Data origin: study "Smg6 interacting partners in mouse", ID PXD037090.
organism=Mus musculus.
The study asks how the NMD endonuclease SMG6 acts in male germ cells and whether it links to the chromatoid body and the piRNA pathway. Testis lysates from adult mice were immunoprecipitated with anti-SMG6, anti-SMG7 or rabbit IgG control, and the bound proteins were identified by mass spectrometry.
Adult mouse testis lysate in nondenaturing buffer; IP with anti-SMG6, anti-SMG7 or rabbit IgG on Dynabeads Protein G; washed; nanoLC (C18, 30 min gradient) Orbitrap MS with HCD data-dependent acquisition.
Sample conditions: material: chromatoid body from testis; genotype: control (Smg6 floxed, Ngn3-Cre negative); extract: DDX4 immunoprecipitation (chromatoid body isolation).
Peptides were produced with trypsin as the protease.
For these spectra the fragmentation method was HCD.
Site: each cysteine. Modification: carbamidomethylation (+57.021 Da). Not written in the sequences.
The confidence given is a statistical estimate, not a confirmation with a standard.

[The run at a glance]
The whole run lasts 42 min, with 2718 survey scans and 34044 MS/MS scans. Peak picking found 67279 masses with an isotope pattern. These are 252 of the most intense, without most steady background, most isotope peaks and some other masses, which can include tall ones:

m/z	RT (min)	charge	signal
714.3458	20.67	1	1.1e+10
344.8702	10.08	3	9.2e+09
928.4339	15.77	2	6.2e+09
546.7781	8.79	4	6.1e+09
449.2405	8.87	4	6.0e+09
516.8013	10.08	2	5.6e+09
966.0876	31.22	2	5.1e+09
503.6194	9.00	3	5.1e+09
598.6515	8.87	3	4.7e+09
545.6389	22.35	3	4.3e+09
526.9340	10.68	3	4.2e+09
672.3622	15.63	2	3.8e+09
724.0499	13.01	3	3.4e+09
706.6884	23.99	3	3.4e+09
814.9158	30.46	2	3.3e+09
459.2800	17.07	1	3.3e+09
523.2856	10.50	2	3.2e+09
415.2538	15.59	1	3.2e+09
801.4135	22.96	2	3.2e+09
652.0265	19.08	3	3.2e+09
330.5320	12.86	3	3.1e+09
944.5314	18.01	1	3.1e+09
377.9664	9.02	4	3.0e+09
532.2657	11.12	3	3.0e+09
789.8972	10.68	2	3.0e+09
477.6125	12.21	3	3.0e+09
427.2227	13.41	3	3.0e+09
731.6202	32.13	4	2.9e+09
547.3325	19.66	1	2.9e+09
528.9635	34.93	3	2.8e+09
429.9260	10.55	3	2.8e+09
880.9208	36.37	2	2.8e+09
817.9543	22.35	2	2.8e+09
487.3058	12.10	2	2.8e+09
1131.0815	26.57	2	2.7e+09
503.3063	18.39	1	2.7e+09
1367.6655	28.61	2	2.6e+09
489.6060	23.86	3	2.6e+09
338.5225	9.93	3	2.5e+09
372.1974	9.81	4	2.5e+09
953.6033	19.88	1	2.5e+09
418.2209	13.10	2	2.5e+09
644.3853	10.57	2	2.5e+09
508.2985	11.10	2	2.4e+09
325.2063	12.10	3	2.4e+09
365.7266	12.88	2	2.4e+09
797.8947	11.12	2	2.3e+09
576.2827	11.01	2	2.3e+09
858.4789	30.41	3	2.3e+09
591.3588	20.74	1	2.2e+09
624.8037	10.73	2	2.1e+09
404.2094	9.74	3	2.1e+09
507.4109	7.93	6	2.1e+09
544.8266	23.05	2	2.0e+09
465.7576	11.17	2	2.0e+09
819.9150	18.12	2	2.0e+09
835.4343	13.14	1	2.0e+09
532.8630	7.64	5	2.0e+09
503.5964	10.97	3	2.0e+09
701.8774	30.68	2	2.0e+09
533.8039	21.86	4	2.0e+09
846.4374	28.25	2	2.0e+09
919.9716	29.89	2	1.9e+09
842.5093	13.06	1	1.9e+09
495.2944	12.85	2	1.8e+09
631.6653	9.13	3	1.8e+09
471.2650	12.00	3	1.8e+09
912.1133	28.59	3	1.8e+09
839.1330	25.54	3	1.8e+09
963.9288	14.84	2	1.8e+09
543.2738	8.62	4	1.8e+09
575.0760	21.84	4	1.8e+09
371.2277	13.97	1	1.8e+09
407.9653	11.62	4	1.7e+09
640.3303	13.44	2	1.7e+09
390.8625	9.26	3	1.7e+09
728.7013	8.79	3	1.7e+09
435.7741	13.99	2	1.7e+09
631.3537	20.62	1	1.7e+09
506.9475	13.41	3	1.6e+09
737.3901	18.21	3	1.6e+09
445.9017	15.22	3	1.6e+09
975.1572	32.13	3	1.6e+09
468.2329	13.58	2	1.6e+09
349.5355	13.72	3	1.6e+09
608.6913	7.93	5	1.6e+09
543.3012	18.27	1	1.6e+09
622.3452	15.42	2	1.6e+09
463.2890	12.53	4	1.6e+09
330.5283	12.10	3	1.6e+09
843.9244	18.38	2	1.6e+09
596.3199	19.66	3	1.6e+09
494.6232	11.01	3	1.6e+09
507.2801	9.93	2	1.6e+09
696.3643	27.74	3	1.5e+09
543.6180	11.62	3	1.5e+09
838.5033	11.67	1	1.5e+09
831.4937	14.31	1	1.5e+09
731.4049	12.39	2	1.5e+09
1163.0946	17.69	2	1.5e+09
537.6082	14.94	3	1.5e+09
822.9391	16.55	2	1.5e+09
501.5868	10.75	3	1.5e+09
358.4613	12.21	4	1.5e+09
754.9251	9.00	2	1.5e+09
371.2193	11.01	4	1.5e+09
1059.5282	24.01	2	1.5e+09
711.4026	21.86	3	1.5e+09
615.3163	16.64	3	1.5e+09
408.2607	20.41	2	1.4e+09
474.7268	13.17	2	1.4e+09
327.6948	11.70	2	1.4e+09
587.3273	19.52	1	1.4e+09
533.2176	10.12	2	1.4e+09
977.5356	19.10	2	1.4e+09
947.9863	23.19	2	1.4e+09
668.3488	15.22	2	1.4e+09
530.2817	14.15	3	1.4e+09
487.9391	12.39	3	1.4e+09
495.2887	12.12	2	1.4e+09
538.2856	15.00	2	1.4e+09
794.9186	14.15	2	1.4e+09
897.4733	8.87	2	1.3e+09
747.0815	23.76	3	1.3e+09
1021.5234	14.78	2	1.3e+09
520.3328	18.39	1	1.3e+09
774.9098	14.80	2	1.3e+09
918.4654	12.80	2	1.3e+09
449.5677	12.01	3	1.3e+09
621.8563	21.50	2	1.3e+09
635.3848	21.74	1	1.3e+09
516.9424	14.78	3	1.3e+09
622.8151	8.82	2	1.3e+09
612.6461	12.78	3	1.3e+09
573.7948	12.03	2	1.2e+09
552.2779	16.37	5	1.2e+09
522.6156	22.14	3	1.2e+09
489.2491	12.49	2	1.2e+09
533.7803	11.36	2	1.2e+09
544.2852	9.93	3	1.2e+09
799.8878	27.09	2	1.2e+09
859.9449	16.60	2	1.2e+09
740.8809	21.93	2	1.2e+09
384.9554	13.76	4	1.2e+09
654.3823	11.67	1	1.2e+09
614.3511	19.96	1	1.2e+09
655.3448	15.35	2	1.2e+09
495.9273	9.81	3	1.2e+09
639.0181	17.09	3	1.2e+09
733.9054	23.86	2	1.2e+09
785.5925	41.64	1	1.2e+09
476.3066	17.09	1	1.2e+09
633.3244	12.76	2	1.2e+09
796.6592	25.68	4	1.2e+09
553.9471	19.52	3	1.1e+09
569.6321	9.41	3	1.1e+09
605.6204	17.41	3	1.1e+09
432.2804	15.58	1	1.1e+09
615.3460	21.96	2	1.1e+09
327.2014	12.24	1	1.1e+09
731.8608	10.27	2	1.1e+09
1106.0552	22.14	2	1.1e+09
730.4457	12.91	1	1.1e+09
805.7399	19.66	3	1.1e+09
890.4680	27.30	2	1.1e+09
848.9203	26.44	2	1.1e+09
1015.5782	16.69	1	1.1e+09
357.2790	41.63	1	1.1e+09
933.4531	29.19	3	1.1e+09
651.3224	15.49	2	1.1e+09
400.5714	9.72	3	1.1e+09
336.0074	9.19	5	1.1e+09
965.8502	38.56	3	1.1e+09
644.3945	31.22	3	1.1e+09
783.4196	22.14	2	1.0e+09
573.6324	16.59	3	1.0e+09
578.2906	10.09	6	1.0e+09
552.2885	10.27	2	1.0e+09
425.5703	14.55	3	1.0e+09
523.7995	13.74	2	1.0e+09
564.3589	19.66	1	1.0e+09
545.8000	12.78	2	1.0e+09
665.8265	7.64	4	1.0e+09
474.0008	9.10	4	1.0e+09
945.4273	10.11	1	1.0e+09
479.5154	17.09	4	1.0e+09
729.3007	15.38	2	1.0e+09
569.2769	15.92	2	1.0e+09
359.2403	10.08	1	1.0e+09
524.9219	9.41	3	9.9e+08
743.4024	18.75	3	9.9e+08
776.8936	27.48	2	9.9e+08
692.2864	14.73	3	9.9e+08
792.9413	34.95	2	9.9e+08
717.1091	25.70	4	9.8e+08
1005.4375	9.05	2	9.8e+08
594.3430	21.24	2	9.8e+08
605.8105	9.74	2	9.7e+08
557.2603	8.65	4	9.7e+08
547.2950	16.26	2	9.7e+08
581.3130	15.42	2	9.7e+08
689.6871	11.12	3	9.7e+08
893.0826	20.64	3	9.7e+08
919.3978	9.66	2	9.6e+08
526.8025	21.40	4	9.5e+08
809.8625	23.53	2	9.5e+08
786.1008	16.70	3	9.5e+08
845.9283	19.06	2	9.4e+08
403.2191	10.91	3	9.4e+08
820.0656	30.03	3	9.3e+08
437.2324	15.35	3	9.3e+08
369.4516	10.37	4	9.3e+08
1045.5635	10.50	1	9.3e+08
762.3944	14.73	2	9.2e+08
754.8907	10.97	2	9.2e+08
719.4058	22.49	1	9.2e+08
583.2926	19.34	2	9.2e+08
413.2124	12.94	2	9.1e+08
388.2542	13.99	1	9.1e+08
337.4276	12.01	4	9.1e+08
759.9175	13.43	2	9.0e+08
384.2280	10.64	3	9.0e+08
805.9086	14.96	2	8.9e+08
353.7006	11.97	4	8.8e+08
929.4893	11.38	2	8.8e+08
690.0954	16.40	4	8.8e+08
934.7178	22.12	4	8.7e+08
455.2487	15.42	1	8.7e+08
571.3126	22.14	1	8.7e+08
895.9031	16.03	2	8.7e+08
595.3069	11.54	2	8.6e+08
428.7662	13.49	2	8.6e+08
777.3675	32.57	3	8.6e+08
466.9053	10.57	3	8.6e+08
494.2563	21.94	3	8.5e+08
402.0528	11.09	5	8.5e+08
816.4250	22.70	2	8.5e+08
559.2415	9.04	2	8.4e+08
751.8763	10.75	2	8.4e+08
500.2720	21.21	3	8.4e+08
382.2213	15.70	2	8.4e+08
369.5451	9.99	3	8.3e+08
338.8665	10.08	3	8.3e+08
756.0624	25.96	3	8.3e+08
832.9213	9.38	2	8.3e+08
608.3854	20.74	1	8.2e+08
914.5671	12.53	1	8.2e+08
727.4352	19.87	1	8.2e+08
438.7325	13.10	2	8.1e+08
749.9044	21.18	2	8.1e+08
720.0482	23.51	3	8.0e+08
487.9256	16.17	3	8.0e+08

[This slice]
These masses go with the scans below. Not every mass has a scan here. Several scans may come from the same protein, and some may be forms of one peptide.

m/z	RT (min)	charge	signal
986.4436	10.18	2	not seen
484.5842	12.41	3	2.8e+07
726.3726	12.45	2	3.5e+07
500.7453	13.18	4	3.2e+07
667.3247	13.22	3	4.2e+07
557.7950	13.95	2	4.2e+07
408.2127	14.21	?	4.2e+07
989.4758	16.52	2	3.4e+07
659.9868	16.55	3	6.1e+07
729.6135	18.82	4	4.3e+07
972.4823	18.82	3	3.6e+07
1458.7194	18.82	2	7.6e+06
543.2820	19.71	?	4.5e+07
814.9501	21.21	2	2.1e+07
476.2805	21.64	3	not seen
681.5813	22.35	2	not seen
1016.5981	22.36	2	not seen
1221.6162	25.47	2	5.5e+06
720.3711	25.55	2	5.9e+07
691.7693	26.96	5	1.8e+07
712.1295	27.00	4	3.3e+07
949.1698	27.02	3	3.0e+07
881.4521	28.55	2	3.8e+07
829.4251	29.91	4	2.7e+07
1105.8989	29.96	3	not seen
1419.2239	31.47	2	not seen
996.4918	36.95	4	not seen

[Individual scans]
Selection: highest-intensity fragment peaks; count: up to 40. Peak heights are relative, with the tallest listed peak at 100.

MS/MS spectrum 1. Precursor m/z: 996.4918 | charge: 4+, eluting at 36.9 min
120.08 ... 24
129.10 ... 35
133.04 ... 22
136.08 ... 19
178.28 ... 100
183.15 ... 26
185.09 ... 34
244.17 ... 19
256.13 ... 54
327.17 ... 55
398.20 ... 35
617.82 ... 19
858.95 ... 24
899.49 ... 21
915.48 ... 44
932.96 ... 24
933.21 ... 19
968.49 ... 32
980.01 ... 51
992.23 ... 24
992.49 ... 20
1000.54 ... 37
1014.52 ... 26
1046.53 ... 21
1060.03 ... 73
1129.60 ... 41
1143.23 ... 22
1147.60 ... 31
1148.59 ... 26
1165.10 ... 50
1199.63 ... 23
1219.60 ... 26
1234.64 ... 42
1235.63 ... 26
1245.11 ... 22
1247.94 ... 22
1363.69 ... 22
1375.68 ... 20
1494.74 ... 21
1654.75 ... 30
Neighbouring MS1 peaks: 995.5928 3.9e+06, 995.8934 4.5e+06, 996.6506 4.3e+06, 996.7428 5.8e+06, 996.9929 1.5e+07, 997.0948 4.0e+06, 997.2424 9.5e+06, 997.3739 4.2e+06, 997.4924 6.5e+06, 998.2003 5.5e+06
Annotated peaks:
120.08 → immonium F
129.10 → y1-H2O
133.04 → immonium C(cam)
185.09 → b2
244.17 → y2
256.13 → b3
327.17 → b4
398.20 → b5
617.82 → y10²⁺
858.95 → b17²⁺
899.49 → y7
915.48 → b18²⁺
932.96 → y15²⁺
980.01 → b19²⁺
992.23 → prec-NH3⁴⁺
992.49 → prec-NH3⁴⁺ isotope
1000.54 → y8
1060.03 → b20²⁺
1129.60 → y9-H2O
1143.23 → y28³⁺
1147.60 → y9
1148.59 → b12
1165.10 → b22²⁺
1219.60 → b13
1234.64 → y10
1245.11 → b23²⁺
1363.69 → y11
1494.74 → y12
1654.75 → y13
Best hit: [Acetyl]-AAAAAASHLNLDALREVLECPICMESFTEEQLRPK
Reliability: 99%
Not ruled out: none found
From: E3 ubiquitin-protein ligase TRIM32 (Trim32, Q8CH72)

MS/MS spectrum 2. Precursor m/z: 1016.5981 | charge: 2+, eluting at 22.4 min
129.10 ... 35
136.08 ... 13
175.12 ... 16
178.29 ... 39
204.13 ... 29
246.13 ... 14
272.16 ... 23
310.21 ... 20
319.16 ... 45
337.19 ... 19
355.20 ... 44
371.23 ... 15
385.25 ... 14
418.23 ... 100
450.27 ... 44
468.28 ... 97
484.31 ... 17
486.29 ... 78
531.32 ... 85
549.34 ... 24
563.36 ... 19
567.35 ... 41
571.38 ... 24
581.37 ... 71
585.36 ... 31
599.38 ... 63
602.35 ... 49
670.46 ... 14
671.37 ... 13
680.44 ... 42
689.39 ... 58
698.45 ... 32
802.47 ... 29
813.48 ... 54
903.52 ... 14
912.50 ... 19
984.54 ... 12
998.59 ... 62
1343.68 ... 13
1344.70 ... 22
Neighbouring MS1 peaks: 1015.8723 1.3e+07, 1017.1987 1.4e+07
Annotated peaks:
129.10 → y1-H2O
484.31 → b4
567.35 → b5-H2O
585.36 → b5
671.37 → y12-NH3²⁺
802.47 → y7
903.52 → y8
998.59 → y9-H2O
Best hit: ITRITSLTQLTDNLTVLK picked at isotope +2
Reliability: 60%
Not ruled out: none found
From: E3 ubiquitin-protein ligase TRIM32 (Trim32, Q8CH72), if the peptide is right

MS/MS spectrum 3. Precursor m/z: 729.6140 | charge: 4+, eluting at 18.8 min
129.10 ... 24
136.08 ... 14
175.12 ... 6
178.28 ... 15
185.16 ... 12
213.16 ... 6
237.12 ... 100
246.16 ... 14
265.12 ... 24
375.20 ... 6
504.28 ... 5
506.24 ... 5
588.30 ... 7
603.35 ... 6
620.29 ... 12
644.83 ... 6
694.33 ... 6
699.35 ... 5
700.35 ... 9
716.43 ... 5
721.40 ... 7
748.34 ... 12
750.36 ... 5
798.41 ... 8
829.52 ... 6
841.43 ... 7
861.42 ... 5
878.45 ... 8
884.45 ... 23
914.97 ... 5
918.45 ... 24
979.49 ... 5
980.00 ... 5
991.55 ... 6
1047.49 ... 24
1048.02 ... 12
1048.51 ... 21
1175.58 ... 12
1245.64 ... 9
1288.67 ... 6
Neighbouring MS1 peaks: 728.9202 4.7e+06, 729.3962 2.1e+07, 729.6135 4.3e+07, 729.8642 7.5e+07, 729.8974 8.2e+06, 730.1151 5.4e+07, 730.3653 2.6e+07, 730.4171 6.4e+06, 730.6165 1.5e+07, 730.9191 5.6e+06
Annotated peaks:
136.08 → immonium Y
175.12 → y1
237.12 → a2
246.16 → y2
265.12 → b2
375.20 → y3
506.24 → y4
588.30 → y10²⁺
620.29 → y5
644.83 → y11²⁺
700.35 → y12-NH3²⁺
748.34 → y6
750.36 → b13²⁺
798.41 → y21³⁺
841.43 → y22³⁺
861.42 → y7
884.45 → y23³⁺
914.97 → y16²⁺
918.45 → y8
979.49 → y17²⁺
1047.49 → y9
1048.02 → y18²⁺
1175.58 → y10
1288.67 → y11
Best hit: TYEEGLKHEANNLQLKEGLQNMEAR
Reliability: 99%
Not ruled out: none found
From: Stress-induced-phosphoprotein 1 (Stip1, Q60864)

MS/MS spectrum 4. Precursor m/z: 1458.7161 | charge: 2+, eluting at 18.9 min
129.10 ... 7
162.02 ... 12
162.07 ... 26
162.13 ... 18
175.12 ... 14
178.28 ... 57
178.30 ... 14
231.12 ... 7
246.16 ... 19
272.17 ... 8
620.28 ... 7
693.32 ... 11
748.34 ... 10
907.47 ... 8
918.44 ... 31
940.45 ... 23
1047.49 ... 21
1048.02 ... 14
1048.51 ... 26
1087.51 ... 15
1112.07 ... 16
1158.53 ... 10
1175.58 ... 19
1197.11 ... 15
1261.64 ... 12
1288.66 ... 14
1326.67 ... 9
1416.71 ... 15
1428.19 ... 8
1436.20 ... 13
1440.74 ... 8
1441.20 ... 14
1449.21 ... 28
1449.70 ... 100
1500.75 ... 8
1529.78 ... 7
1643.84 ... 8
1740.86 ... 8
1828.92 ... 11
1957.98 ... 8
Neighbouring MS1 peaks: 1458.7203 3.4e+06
Annotated peaks:
175.12 → y1
246.16 → y2
620.28 → y5
693.32 → b6
748.34 → y6
918.44 → y8
940.45 → b8-H2O
1047.49 → y9
1048.02 → y18²⁺
1048.51 → y18²⁺ isotope
1087.51 → b9
1112.07 → y19²⁺
1158.53 → b10
1175.58 → y10
1197.11 → y21²⁺
1261.64 → y22²⁺
1288.66 → y11
1416.71 → y12
1449.21 → prec-H2O²⁺
1449.70 → prec-NH3²⁺
1643.84 → y14
1740.86 → b15
1828.92 → y16
1957.98 → y17
Best hit: TYEEGLKHEANNLQLKEGLQNMEAR picked at isotope +1
Reliability: 99%
Not ruled out: none found
From: Stress-induced-phosphoprotein 1 (Stip1, Q60864)

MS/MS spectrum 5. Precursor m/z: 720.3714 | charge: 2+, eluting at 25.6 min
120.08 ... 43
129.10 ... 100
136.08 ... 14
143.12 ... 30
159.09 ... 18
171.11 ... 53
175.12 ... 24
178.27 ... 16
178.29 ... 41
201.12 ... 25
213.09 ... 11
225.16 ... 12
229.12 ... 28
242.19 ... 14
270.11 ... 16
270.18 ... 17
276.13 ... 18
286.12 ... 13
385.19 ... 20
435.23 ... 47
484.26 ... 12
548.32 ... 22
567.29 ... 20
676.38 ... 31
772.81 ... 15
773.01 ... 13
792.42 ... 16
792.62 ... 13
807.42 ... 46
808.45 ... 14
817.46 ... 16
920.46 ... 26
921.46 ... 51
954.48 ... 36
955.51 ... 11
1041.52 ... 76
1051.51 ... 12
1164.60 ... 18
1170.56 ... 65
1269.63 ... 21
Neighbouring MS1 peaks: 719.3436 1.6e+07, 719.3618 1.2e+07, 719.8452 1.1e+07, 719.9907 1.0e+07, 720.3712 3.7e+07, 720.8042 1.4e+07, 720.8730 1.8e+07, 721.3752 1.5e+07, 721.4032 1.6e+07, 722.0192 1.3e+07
Annotated peaks:
120.08 → immonium F
136.08 → immonium Y
143.12 → a2
171.11 → b2
175.12 → y1
201.12 → int(VE-CO)
229.12 → int(VE)
242.19 → a3
270.18 → b3
435.23 → y3
548.32 → y4
676.38 → y5
807.42 → y6
954.48 → y7
1041.52 → y8
1170.56 → y9
1269.63 → y10
Best hit: VAVESFMQLPYR
Reliability: 99%
Not ruled out: none found
From: Putative ATP-dependent RNA helicase TDRD12 (Tdrd12, Q9CWU0)

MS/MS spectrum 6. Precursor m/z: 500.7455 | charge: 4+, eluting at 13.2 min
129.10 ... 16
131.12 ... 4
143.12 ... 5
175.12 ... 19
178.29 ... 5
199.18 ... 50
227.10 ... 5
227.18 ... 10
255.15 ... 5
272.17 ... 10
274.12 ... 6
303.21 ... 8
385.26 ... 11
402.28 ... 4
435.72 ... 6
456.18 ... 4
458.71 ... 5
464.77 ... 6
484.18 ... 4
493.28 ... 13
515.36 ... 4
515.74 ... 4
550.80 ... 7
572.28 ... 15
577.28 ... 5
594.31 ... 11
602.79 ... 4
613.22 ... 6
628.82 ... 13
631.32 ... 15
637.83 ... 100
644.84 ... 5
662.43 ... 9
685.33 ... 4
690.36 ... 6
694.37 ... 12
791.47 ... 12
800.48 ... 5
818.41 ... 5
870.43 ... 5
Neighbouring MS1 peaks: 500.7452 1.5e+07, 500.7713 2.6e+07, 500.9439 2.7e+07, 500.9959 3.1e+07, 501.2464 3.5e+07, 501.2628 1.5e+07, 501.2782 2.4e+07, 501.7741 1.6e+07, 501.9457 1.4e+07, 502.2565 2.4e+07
Annotated peaks:
175.12 → y1
255.15 → y2-NH3
272.17 → y2
274.12 → b2
385.26 → y3
458.71 → b7²⁺
572.28 → b9²⁺
602.79 → y10-NH3²⁺
631.32 → y5
Best hit: ICPDRHHINPEMDIPR
Reliability: 90%
Not ruled out: none found
From: Putative ATP-dependent RNA helicase TDRD12 (Tdrd12, Q9CWU0)
Further peaks fit a co-eluting peptide: LISSDGHEFIVKR (3+), giving b2 227.18, y2 303.21, y3 402.28, y4 515.36, y5 662.43, y6 791.47

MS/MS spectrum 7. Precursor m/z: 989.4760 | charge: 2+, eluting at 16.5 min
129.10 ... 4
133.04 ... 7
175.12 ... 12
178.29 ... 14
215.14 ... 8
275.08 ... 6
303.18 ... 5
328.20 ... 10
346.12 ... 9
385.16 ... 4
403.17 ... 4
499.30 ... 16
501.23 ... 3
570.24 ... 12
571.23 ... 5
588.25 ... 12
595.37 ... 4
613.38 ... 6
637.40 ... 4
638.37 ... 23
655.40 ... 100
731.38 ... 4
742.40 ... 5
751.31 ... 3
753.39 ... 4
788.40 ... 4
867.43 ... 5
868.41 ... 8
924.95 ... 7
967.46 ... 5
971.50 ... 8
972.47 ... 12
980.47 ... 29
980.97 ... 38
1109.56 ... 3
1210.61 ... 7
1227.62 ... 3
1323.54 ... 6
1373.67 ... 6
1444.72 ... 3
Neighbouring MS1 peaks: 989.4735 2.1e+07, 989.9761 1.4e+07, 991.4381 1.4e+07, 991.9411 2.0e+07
Annotated peaks:
133.04 → immonium C(cam)
175.12 → y1
215.14 → a2
275.08 → int(CN)
303.18 → y2
346.12 → int(CNA)
385.16 → b3-H2O
403.17 → b3
570.24 → b5-H2O
588.25 → b5
638.37 → y5-NH3
655.40 → y5
731.38 → y12²⁺
751.31 → b6
788.40 → y13²⁺
868.41 → y14²⁺
924.95 → y15²⁺
980.47 → prec-H2O²⁺
980.97 → prec-NH3²⁺
1109.56 → y9-NH3
1210.61 → y10-NH3
1323.54 → b11
1373.67 → y11-NH3
1444.72 → y12-NH3
Best hit: EICNAYTELNDPVRQR
Reliability: 99%
Not ruled out: none found
From: Lysine--tRNA ligase (Kars1, Q99MN1)

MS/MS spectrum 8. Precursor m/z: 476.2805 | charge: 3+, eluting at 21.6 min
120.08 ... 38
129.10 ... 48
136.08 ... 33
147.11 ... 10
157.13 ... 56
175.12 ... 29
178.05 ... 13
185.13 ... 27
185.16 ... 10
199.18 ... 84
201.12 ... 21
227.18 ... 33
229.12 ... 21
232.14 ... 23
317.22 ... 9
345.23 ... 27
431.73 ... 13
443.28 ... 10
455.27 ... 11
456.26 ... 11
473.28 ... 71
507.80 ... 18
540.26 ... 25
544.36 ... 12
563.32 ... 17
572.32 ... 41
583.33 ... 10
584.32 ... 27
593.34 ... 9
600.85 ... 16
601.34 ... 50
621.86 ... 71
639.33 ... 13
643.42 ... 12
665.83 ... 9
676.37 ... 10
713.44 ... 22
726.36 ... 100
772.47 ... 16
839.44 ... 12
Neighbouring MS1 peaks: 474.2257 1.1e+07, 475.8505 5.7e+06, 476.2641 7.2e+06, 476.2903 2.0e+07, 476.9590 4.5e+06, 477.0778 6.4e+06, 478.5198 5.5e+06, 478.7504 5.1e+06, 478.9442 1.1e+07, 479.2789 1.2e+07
Annotated peaks:
157.13 → a2
175.12 → y1
185.13 → b2
443.28 → y7²⁺
507.80 → y8²⁺
544.36 → y4
563.32 → y9-H2O²⁺
572.32 → y9²⁺
621.86 → y10²⁺
643.42 → y5
772.47 → y6
Best hit: ALVEELEVLKQR
Reliability: 99%
Not ruled out: none found
From: Coiled-coil domain-containing protein 89 (Ccdc89, Q9DA73)

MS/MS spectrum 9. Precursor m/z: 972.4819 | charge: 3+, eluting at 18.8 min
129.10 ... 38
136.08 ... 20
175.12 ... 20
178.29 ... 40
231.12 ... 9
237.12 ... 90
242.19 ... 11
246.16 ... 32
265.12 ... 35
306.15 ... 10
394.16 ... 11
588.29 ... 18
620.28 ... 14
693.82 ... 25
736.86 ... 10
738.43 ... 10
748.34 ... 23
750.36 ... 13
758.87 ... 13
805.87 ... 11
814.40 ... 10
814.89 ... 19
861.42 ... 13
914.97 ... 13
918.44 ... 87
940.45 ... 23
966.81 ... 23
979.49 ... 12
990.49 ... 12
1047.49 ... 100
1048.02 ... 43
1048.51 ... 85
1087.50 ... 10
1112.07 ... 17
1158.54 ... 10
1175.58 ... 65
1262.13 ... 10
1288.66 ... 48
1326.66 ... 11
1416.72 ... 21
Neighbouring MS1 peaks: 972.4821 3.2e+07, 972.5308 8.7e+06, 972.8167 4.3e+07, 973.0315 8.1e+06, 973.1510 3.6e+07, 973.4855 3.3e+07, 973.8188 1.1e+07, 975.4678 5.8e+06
Same neutral mass as scan 3, in a different charge state and at about the same time. Recurring here: that scan's y8, y9, y10, y10²⁺, y11, y16²⁺, y17²⁺ and y18²⁺.
Annotated peaks:
136.08 → immonium Y
175.12 → y1
237.12 → a2
242.19 → int(LK)
246.16 → y2
265.12 → b2
394.16 → b3
588.29 → y10²⁺
620.28 → y5
693.82 → b12²⁺
748.34 → y6
750.36 → b13²⁺
805.87 → b14-NH3²⁺
814.40 → b14²⁺
861.42 → y7
914.97 → y16²⁺
918.44 → y8
940.45 → b8-H2O
966.81 → prec-NH3³⁺
979.49 → y17²⁺
990.49 → b17-H2O²⁺
1047.49 → y9
1048.02 → y18²⁺
1087.50 → b9
1112.07 → y19²⁺
1158.54 → b10
1175.58 → y10
1262.13 → b22-H2O²⁺
1288.66 → y11
1416.72 → y12
Best hit: TYEEGLKHEANNLQLKEGLQNMEAR
Reliability: 99%
Not ruled out: none found
From: Stress-induced-phosphoprotein 1 (Stip1, Q60864)

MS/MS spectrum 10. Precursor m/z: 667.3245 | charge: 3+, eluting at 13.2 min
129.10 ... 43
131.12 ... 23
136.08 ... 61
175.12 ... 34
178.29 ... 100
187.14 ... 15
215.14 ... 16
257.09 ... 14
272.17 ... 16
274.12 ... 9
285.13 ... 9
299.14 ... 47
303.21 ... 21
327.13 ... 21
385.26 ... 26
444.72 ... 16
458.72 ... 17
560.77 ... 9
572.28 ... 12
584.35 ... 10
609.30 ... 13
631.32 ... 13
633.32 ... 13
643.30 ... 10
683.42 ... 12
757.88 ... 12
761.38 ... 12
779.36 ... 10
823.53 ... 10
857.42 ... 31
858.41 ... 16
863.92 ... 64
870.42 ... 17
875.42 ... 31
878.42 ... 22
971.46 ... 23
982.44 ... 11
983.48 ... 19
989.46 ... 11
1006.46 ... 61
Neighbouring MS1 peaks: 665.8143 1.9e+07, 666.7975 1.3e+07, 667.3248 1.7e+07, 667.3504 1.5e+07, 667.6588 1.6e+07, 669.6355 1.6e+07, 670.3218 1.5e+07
The same neutral mass as scan 6, at another charge and at about the same time. Recurring here: that scan's b2, b7²⁺, b9²⁺, y1, y2, y3 and y5.
Annotated peaks:
175.12 → y1
272.17 → y2
274.12 → b2
385.26 → y3
458.72 → b7²⁺
572.28 → b9²⁺
631.32 → y5
757.88 → y12²⁺
779.36 → b6
857.42 → y7
863.92 → y14²⁺
971.46 → y8
Best hit: ICPDRHHINPEMDIPR
Reliability: 99%
Not ruled out: none found
From: Putative ATP-dependent RNA helicase TDRD12 (Tdrd12, Q9CWU0)

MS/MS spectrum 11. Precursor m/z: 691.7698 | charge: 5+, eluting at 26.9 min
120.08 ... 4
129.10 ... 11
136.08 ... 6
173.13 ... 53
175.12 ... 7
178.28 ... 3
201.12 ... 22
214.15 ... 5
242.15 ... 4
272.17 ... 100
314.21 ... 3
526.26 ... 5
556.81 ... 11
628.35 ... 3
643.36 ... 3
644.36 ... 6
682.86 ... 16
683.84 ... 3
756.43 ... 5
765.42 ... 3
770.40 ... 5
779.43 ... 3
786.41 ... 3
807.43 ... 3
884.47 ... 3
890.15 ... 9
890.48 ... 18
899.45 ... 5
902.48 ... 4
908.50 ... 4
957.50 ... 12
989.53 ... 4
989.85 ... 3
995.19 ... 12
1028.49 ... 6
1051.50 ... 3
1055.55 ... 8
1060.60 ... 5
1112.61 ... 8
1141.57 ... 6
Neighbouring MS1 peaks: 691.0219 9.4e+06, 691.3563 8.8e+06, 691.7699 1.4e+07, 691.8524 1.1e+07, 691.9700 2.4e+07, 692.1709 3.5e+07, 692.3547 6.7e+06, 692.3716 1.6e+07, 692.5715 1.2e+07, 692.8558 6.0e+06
Annotated peaks:
136.08 → immonium Y
173.13 → a2
175.12 → y1
201.12 → b2
214.15 → int(QL-CO)
242.15 → int(QL)
272.17 → y2
314.21 → b3
628.35 → y5
756.43 → y6
Best hit: SLLSDPTYRELIEQLQNKPSDLGTKLQDPR
Reliability: 60%
Not ruled out: none found
From: Stress-induced-phosphoprotein 1 (Stip1, Q60864), if the peptide is right

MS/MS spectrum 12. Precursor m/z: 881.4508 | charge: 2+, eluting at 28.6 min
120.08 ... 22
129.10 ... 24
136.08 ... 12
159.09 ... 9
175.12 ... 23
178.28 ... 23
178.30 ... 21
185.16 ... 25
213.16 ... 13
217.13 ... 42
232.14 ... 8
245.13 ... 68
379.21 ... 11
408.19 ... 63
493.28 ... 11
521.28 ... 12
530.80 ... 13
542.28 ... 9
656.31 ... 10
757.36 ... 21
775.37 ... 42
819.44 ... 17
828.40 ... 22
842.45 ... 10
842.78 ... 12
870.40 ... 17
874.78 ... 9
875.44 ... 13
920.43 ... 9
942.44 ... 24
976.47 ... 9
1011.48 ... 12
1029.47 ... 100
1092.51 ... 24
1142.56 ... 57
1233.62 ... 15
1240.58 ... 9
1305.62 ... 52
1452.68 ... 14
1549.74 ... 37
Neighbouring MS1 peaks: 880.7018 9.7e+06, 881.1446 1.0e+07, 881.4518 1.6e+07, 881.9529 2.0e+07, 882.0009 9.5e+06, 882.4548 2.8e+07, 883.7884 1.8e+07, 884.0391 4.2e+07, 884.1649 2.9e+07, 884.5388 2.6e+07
Annotated peaks:
120.08 → immonium F
136.08 → immonium Y
175.12 → y1
185.16 → a2
213.16 → b2
217.13 → int(PF-CO)
232.14 → y2
245.13 → int(PF)
379.21 → y3
408.19 → int(PFY)
521.28 → int(IPFY)
542.28 → y4
656.31 → y5
757.36 → y6
775.37 → y13²⁺
828.40 → y7
942.44 → y8
1029.47 → y9
1142.56 → y10
1305.62 → y11
1452.68 → y12
1549.74 → y13
Best hit: VIPFYISNATNYFGR
Reliability: 99%
Not ruled out: none found
From: Putative ATP-dependent RNA helicase TDRD12 (Tdrd12, Q9CWU0)

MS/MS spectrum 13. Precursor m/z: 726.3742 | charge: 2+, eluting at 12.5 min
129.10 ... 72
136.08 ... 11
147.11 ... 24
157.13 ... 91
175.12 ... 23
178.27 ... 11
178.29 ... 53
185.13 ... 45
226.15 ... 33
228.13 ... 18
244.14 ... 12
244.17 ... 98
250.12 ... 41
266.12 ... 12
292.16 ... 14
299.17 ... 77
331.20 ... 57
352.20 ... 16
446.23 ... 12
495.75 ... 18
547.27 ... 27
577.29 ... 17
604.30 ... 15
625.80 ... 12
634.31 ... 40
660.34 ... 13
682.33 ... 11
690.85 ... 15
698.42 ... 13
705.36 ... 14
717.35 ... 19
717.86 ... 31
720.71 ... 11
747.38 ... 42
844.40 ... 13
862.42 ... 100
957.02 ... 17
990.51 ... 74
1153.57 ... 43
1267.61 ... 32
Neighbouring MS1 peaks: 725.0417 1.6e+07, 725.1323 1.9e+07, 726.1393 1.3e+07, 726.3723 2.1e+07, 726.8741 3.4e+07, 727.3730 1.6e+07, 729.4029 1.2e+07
Annotated peaks:
129.10 → y1-H2O
136.08 → immonium Y
147.11 → y1
157.13 → a2
185.13 → b2
226.15 → y2-H2O
228.13 → int(LN)
244.17 → y2
292.16 → int(YK)
299.17 → b3
331.20 → y3
446.23 → y4
495.75 → y9²⁺
547.27 → y5
577.29 → y10²⁺
625.80 → y11-NH3²⁺
634.31 → y11²⁺
660.34 → y6
682.33 → y12-NH3²⁺
690.85 → y12²⁺
705.36 → b6
717.86 → prec-NH3²⁺
747.38 → y7
844.40 → y8-H2O
862.42 → y8
990.51 → y9
1153.57 → y10
1267.61 → y11
Best hit: ALNYKDSLTDSPK
Reliability: 99%
Not ruled out: none found
From: Putative ATP-dependent RNA helicase TDRD12 (Tdrd12, Q9CWU0)

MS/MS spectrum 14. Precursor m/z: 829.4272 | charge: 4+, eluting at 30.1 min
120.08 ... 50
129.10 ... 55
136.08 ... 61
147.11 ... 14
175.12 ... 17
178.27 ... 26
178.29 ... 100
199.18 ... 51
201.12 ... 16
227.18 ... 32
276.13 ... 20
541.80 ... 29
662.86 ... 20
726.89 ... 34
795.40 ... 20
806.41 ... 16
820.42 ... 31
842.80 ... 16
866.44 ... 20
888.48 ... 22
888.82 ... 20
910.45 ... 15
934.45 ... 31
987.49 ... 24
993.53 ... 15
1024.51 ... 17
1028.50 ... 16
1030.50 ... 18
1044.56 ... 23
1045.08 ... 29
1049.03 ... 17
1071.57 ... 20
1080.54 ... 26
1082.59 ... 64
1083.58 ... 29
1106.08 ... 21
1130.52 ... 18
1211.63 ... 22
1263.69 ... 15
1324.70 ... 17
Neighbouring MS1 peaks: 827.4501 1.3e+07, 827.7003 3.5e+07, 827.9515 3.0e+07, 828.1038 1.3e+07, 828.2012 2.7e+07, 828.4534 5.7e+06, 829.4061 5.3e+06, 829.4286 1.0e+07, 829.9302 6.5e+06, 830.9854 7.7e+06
Annotated peaks:
120.08 → immonium F
136.08 → immonium Y
175.12 → y1
199.18 → a2
227.18 → b2
541.80 → y9²⁺
662.86 → y11²⁺
726.89 → y12²⁺
795.40 → b13²⁺
1082.59 → y9
1211.63 → y10
1324.70 → y11
Best hit: LLEFQLALKDCEECIQLEPTFIKGYTR
Reliability: 90%
Not ruled out: none found
From: Stress-induced-phosphoprotein 1 (Stip1, Q60864)

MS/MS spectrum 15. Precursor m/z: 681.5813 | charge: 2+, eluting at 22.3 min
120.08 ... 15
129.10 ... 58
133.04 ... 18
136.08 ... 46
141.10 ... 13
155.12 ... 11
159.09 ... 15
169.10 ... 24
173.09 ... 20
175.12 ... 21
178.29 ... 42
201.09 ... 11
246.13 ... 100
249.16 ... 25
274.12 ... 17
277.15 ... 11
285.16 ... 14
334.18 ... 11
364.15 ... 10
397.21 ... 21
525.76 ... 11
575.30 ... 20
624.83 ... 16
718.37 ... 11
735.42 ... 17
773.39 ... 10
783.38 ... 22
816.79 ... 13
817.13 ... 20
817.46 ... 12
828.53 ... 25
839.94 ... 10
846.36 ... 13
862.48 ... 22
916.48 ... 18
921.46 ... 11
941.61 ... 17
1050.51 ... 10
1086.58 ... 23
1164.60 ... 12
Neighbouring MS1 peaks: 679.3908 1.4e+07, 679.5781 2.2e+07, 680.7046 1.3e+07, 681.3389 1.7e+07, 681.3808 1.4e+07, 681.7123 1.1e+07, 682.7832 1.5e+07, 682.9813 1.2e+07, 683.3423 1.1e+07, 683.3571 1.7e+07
Annotated peaks: nothing assigned
Best hit: not identified

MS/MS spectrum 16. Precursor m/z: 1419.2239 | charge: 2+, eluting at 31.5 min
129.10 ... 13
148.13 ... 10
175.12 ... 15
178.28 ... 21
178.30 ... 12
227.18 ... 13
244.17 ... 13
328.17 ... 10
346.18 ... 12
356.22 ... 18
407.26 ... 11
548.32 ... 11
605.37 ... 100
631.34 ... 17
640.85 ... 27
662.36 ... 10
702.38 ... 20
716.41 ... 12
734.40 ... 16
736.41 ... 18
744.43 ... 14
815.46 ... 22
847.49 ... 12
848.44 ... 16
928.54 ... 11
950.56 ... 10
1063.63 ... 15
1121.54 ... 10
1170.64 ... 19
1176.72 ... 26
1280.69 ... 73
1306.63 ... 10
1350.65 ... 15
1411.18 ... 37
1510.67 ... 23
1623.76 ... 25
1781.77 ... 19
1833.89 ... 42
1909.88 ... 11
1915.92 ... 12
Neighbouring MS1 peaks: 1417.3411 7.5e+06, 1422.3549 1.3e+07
Annotated peaks:
129.10 → y1-H2O
227.18 → b2
328.17 → int(PTF-H2O)
346.18 → int(PTF)
356.22 → b3
407.26 → y3
605.37 → y5
631.34 → b5
734.40 → y6
744.43 → b6
815.46 → b7
847.49 → y7
928.54 → b8
1909.88 → y15
Best hit: LLEFQLALKDCEECIQLEPTFIK
Reliability: 90%
Not ruled out: none found
From: Stress-induced-phosphoprotein 1 (Stip1, Q60864)

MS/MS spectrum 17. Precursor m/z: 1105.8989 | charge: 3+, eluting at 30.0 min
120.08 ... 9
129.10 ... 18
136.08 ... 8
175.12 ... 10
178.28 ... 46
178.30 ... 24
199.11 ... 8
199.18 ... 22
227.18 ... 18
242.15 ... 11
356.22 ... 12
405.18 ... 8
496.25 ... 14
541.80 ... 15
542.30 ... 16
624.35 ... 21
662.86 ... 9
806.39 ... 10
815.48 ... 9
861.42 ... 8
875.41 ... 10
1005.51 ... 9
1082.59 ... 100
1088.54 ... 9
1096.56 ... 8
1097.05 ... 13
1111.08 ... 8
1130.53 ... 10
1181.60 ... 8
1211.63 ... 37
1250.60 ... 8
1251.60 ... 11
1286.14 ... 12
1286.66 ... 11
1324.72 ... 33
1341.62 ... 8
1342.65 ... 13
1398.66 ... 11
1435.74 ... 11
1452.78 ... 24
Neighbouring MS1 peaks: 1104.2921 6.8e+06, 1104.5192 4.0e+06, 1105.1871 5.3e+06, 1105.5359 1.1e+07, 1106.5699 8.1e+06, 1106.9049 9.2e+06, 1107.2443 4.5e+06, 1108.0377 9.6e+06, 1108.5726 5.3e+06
Annotated peaks:
120.08 → immonium F
136.08 → immonium Y
175.12 → y1
199.11 → int(PT)
199.18 → a2
227.18 → b2
242.15 → int(QL)
356.22 → b3
405.18 → int(EFQ)
496.25 → y4
541.80 → y9²⁺
542.30 → y9²⁺ isotope
624.35 → y5
662.86 → y11²⁺
815.48 → b7
875.41 → b14²⁺
1082.59 → y9
1211.63 → y10
1250.60 → y20²⁺
1286.14 → y21²⁺
1324.72 → y11
1435.74 → y12-NH3
1452.78 → y12
Best hit: LLEFQLALKDCEECIQLEPTFIKGYTR picked at isotope +1
Reliability: 90%
Not ruled out: none found
From: Stress-induced-phosphoprotein 1 (Stip1, Q60864)

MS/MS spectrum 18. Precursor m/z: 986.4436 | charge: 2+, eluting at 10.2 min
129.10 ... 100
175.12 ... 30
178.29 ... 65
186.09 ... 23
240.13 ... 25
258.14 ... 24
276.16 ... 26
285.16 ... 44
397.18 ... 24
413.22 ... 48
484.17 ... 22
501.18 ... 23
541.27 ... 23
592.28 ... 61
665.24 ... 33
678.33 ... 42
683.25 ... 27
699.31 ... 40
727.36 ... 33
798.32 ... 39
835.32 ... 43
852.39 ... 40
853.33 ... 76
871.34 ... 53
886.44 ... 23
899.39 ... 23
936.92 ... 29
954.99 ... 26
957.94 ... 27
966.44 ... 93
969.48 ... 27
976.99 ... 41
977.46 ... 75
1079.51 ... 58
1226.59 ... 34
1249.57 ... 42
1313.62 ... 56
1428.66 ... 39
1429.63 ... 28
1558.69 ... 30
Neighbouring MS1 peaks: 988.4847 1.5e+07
Annotated peaks:
129.10 → a2
186.09 → int(GQ)
258.14 → y2-H2O
276.16 → y2
285.16 → b3
397.18 → b4-NH3
413.22 → y3
541.27 → y4
678.33 → y5
852.39 → y7
899.39 → y15-NH3²⁺
966.44 → y8
1079.51 → y9
1226.59 → y10
1313.62 → y11
1428.66 → y12
1558.69 → b14
Best hit: VGQEEDSFINSSHQHEK picked at isotope +1
Reliability: 99%
Not ruled out: none found
From: Predicted gene 1140 (Gm14692, A2BH01)

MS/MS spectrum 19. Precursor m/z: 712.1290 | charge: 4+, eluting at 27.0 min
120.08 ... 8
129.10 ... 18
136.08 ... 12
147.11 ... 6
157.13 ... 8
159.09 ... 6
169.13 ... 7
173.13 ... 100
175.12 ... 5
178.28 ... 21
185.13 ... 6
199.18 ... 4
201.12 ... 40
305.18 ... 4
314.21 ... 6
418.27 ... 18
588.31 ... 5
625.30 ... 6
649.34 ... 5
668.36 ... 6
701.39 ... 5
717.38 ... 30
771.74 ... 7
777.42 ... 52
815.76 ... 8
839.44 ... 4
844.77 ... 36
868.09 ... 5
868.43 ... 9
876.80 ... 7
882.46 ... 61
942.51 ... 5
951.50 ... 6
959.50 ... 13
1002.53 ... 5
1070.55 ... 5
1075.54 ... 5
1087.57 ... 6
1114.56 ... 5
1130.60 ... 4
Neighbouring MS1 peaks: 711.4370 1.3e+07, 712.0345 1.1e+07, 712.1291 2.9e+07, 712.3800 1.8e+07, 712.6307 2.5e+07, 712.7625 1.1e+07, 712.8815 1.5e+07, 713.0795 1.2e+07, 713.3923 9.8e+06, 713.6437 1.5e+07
Annotated peaks:
129.10 → y1-H2O
136.08 → immonium Y
147.11 → y1
173.13 → a2
201.12 → b2
305.18 → y3
314.21 → b3
418.27 → y4
717.38 → y7
771.74 → b20³⁺
777.42 → y20³⁺
815.76 → y21³⁺
844.77 → y22³⁺
882.46 → y23³⁺
1070.55 → y10-NH3
1087.57 → y10
Best hit: SLLSDPTYRELIEQLQNKPSDLGTK
Reliability: 90%
Not ruled out: none found
From: Stress-induced-phosphoprotein 1 (Stip1, Q60864)

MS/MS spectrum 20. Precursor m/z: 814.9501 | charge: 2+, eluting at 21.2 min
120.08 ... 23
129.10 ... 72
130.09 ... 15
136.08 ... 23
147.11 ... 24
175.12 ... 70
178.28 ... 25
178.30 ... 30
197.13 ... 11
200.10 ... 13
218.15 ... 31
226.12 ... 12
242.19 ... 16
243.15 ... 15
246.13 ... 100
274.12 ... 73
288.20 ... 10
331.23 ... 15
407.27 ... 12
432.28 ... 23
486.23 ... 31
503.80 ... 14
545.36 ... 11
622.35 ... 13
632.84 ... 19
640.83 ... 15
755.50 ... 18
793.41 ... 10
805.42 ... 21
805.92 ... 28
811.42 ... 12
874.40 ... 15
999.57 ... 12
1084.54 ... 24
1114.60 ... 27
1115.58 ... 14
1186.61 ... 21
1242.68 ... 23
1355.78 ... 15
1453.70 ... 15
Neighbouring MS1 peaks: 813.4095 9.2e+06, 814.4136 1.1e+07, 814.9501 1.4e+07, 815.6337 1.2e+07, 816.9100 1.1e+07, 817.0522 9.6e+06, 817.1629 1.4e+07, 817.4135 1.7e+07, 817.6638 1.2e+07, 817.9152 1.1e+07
Annotated peaks:
129.10 → y1-H2O
130.09 → y1-NH3
147.11 → y1
218.15 → y2
242.19 → int(IK)
246.13 → a2
274.12 → b2
331.23 → y3
432.28 → y4
486.23 → b8²⁺
545.36 → y5
640.83 → b11-H2O²⁺
755.50 → y7
874.40 → b7
999.57 → y9
1084.54 → b9
1114.60 → y10
1242.68 → y11
1355.78 → y12
Best hit: CIIKDDEPLITLAK
Reliability: 99%
Not ruled out: none found
From: Putative ATP-dependent RNA helicase TDRD12 (Tdrd12, Q9CWU0)

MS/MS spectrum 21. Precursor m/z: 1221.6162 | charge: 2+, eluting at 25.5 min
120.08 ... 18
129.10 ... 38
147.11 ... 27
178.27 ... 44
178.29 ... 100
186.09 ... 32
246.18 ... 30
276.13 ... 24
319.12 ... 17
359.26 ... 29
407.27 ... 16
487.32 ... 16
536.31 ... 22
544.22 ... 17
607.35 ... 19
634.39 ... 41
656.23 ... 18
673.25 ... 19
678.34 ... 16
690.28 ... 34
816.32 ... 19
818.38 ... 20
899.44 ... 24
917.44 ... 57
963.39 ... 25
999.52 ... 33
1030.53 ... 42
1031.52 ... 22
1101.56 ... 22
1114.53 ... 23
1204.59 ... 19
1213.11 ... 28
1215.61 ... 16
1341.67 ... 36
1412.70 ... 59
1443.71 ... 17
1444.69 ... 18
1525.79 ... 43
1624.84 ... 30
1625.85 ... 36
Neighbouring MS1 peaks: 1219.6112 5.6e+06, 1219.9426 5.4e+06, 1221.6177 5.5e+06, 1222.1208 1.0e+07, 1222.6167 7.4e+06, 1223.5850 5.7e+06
Annotated peaks:
120.08 → immonium F
129.10 → y1-H2O
147.11 → y1
186.09 → b2
246.18 → y2
276.13 → int(FQ)
359.26 → y3
487.32 → y4
544.22 → b5-NH3
634.39 → y5
673.25 → b6-NH3
690.28 → b6
818.38 → b7
899.44 → b8-H2O
917.44 → b8
999.52 → y8
1030.53 → b9
1101.56 → b10
1114.53 → y9
1213.11 → prec-NH3²⁺
1215.61 → b11
1341.67 → y11
1412.70 → y12
1443.71 → b13
1525.79 → y13
1624.84 → y14
1625.85 → y14 isotope
Best hit: ANFNNEKVIANLDYSDFQIVK
Reliability: 99%
Not ruled out: none found
From: Acylphosphatase-1 (Acyp1, P56376)

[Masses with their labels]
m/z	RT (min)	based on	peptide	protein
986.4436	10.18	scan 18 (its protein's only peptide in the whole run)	VGQEEDSFINSSHQHEK picked at isotope +1	Predicted gene 1140 (A2BH01) (rests on one peptide)
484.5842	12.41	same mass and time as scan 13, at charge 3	ALNYKDSLTDSPK	Tdrd12
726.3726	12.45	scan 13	ALNYKDSLTDSPK	Tdrd12
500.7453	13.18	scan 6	ICPDRHHINPEMDIPR	Tdrd12
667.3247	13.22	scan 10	ICPDRHHINPEMDIPR	Tdrd12
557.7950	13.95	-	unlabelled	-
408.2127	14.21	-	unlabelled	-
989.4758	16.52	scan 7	EICNAYTELNDPVRQR	Kars1
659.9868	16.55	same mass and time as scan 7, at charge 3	EICNAYTELNDPVRQR	Kars1
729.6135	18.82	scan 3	TYEEGLKHEANNLQLKEGLQNMEAR	Stip1
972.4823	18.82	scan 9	TYEEGLKHEANNLQLKEGLQNMEAR	Stip1
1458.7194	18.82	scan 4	TYEEGLKHEANNLQLKEGLQNMEAR picked at isotope +1	Stip1
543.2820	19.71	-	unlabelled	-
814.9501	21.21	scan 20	CIIKDDEPLITLAK	Tdrd12
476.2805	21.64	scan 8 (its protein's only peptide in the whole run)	ALVEELEVLKQR	Ccdc89 (rests on one peptide)
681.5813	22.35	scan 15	unlabelled	-
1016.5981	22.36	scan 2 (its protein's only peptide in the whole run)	ITRITSLTQLTDNLTVLK picked at isotope +2 (uncertain)	Trim32, if the peptide is right (rests on one peptide)
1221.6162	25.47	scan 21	ANFNNEKVIANLDYSDFQIVK	Acyp1
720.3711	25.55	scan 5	VAVESFMQLPYR	Tdrd12
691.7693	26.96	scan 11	SLLSDPTYRELIEQLQNKPSDLGTKLQDPR (uncertain)	Stip1, if the peptide is right
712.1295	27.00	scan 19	SLLSDPTYRELIEQLQNKPSDLGTK	Stip1
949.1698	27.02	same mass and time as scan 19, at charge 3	SLLSDPTYRELIEQLQNKPSDLGTK	Stip1
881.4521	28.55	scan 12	VIPFYISNATNYFGR	Tdrd12
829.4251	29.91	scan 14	LLEFQLALKDCEECIQLEPTFIKGYTR	Stip1
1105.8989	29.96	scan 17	LLEFQLALKDCEECIQLEPTFIKGYTR picked at isotope +1	Stip1
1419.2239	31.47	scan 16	LLEFQLALKDCEECIQLEPTFIK	Stip1
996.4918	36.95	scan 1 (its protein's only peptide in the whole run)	[Acetyl]-AAAAAASHLNLDALREVLECPICMESFTEEQLRPK	Trim32 (rests on one peptide)

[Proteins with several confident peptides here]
- Scans 3, 4, 9, 14, 16, 17 and 19: 4 peptides of Stress-induced-phosphoprotein 1 (Stip1, Q60864). These scans cover residues 94-118, 145-169 and 407-433 of its 543 residues. Scan 11 may belong here too.
- Scans 5, 6, 10, 12, 13 and 20: 5 peptides of Putative ATP-dependent RNA helicase TDRD12 (Tdrd12, Q9CWU0). These scans cover residues 110-121, 260-272, 764-779, 794-808 and 1136-1149 of its 1215 residues.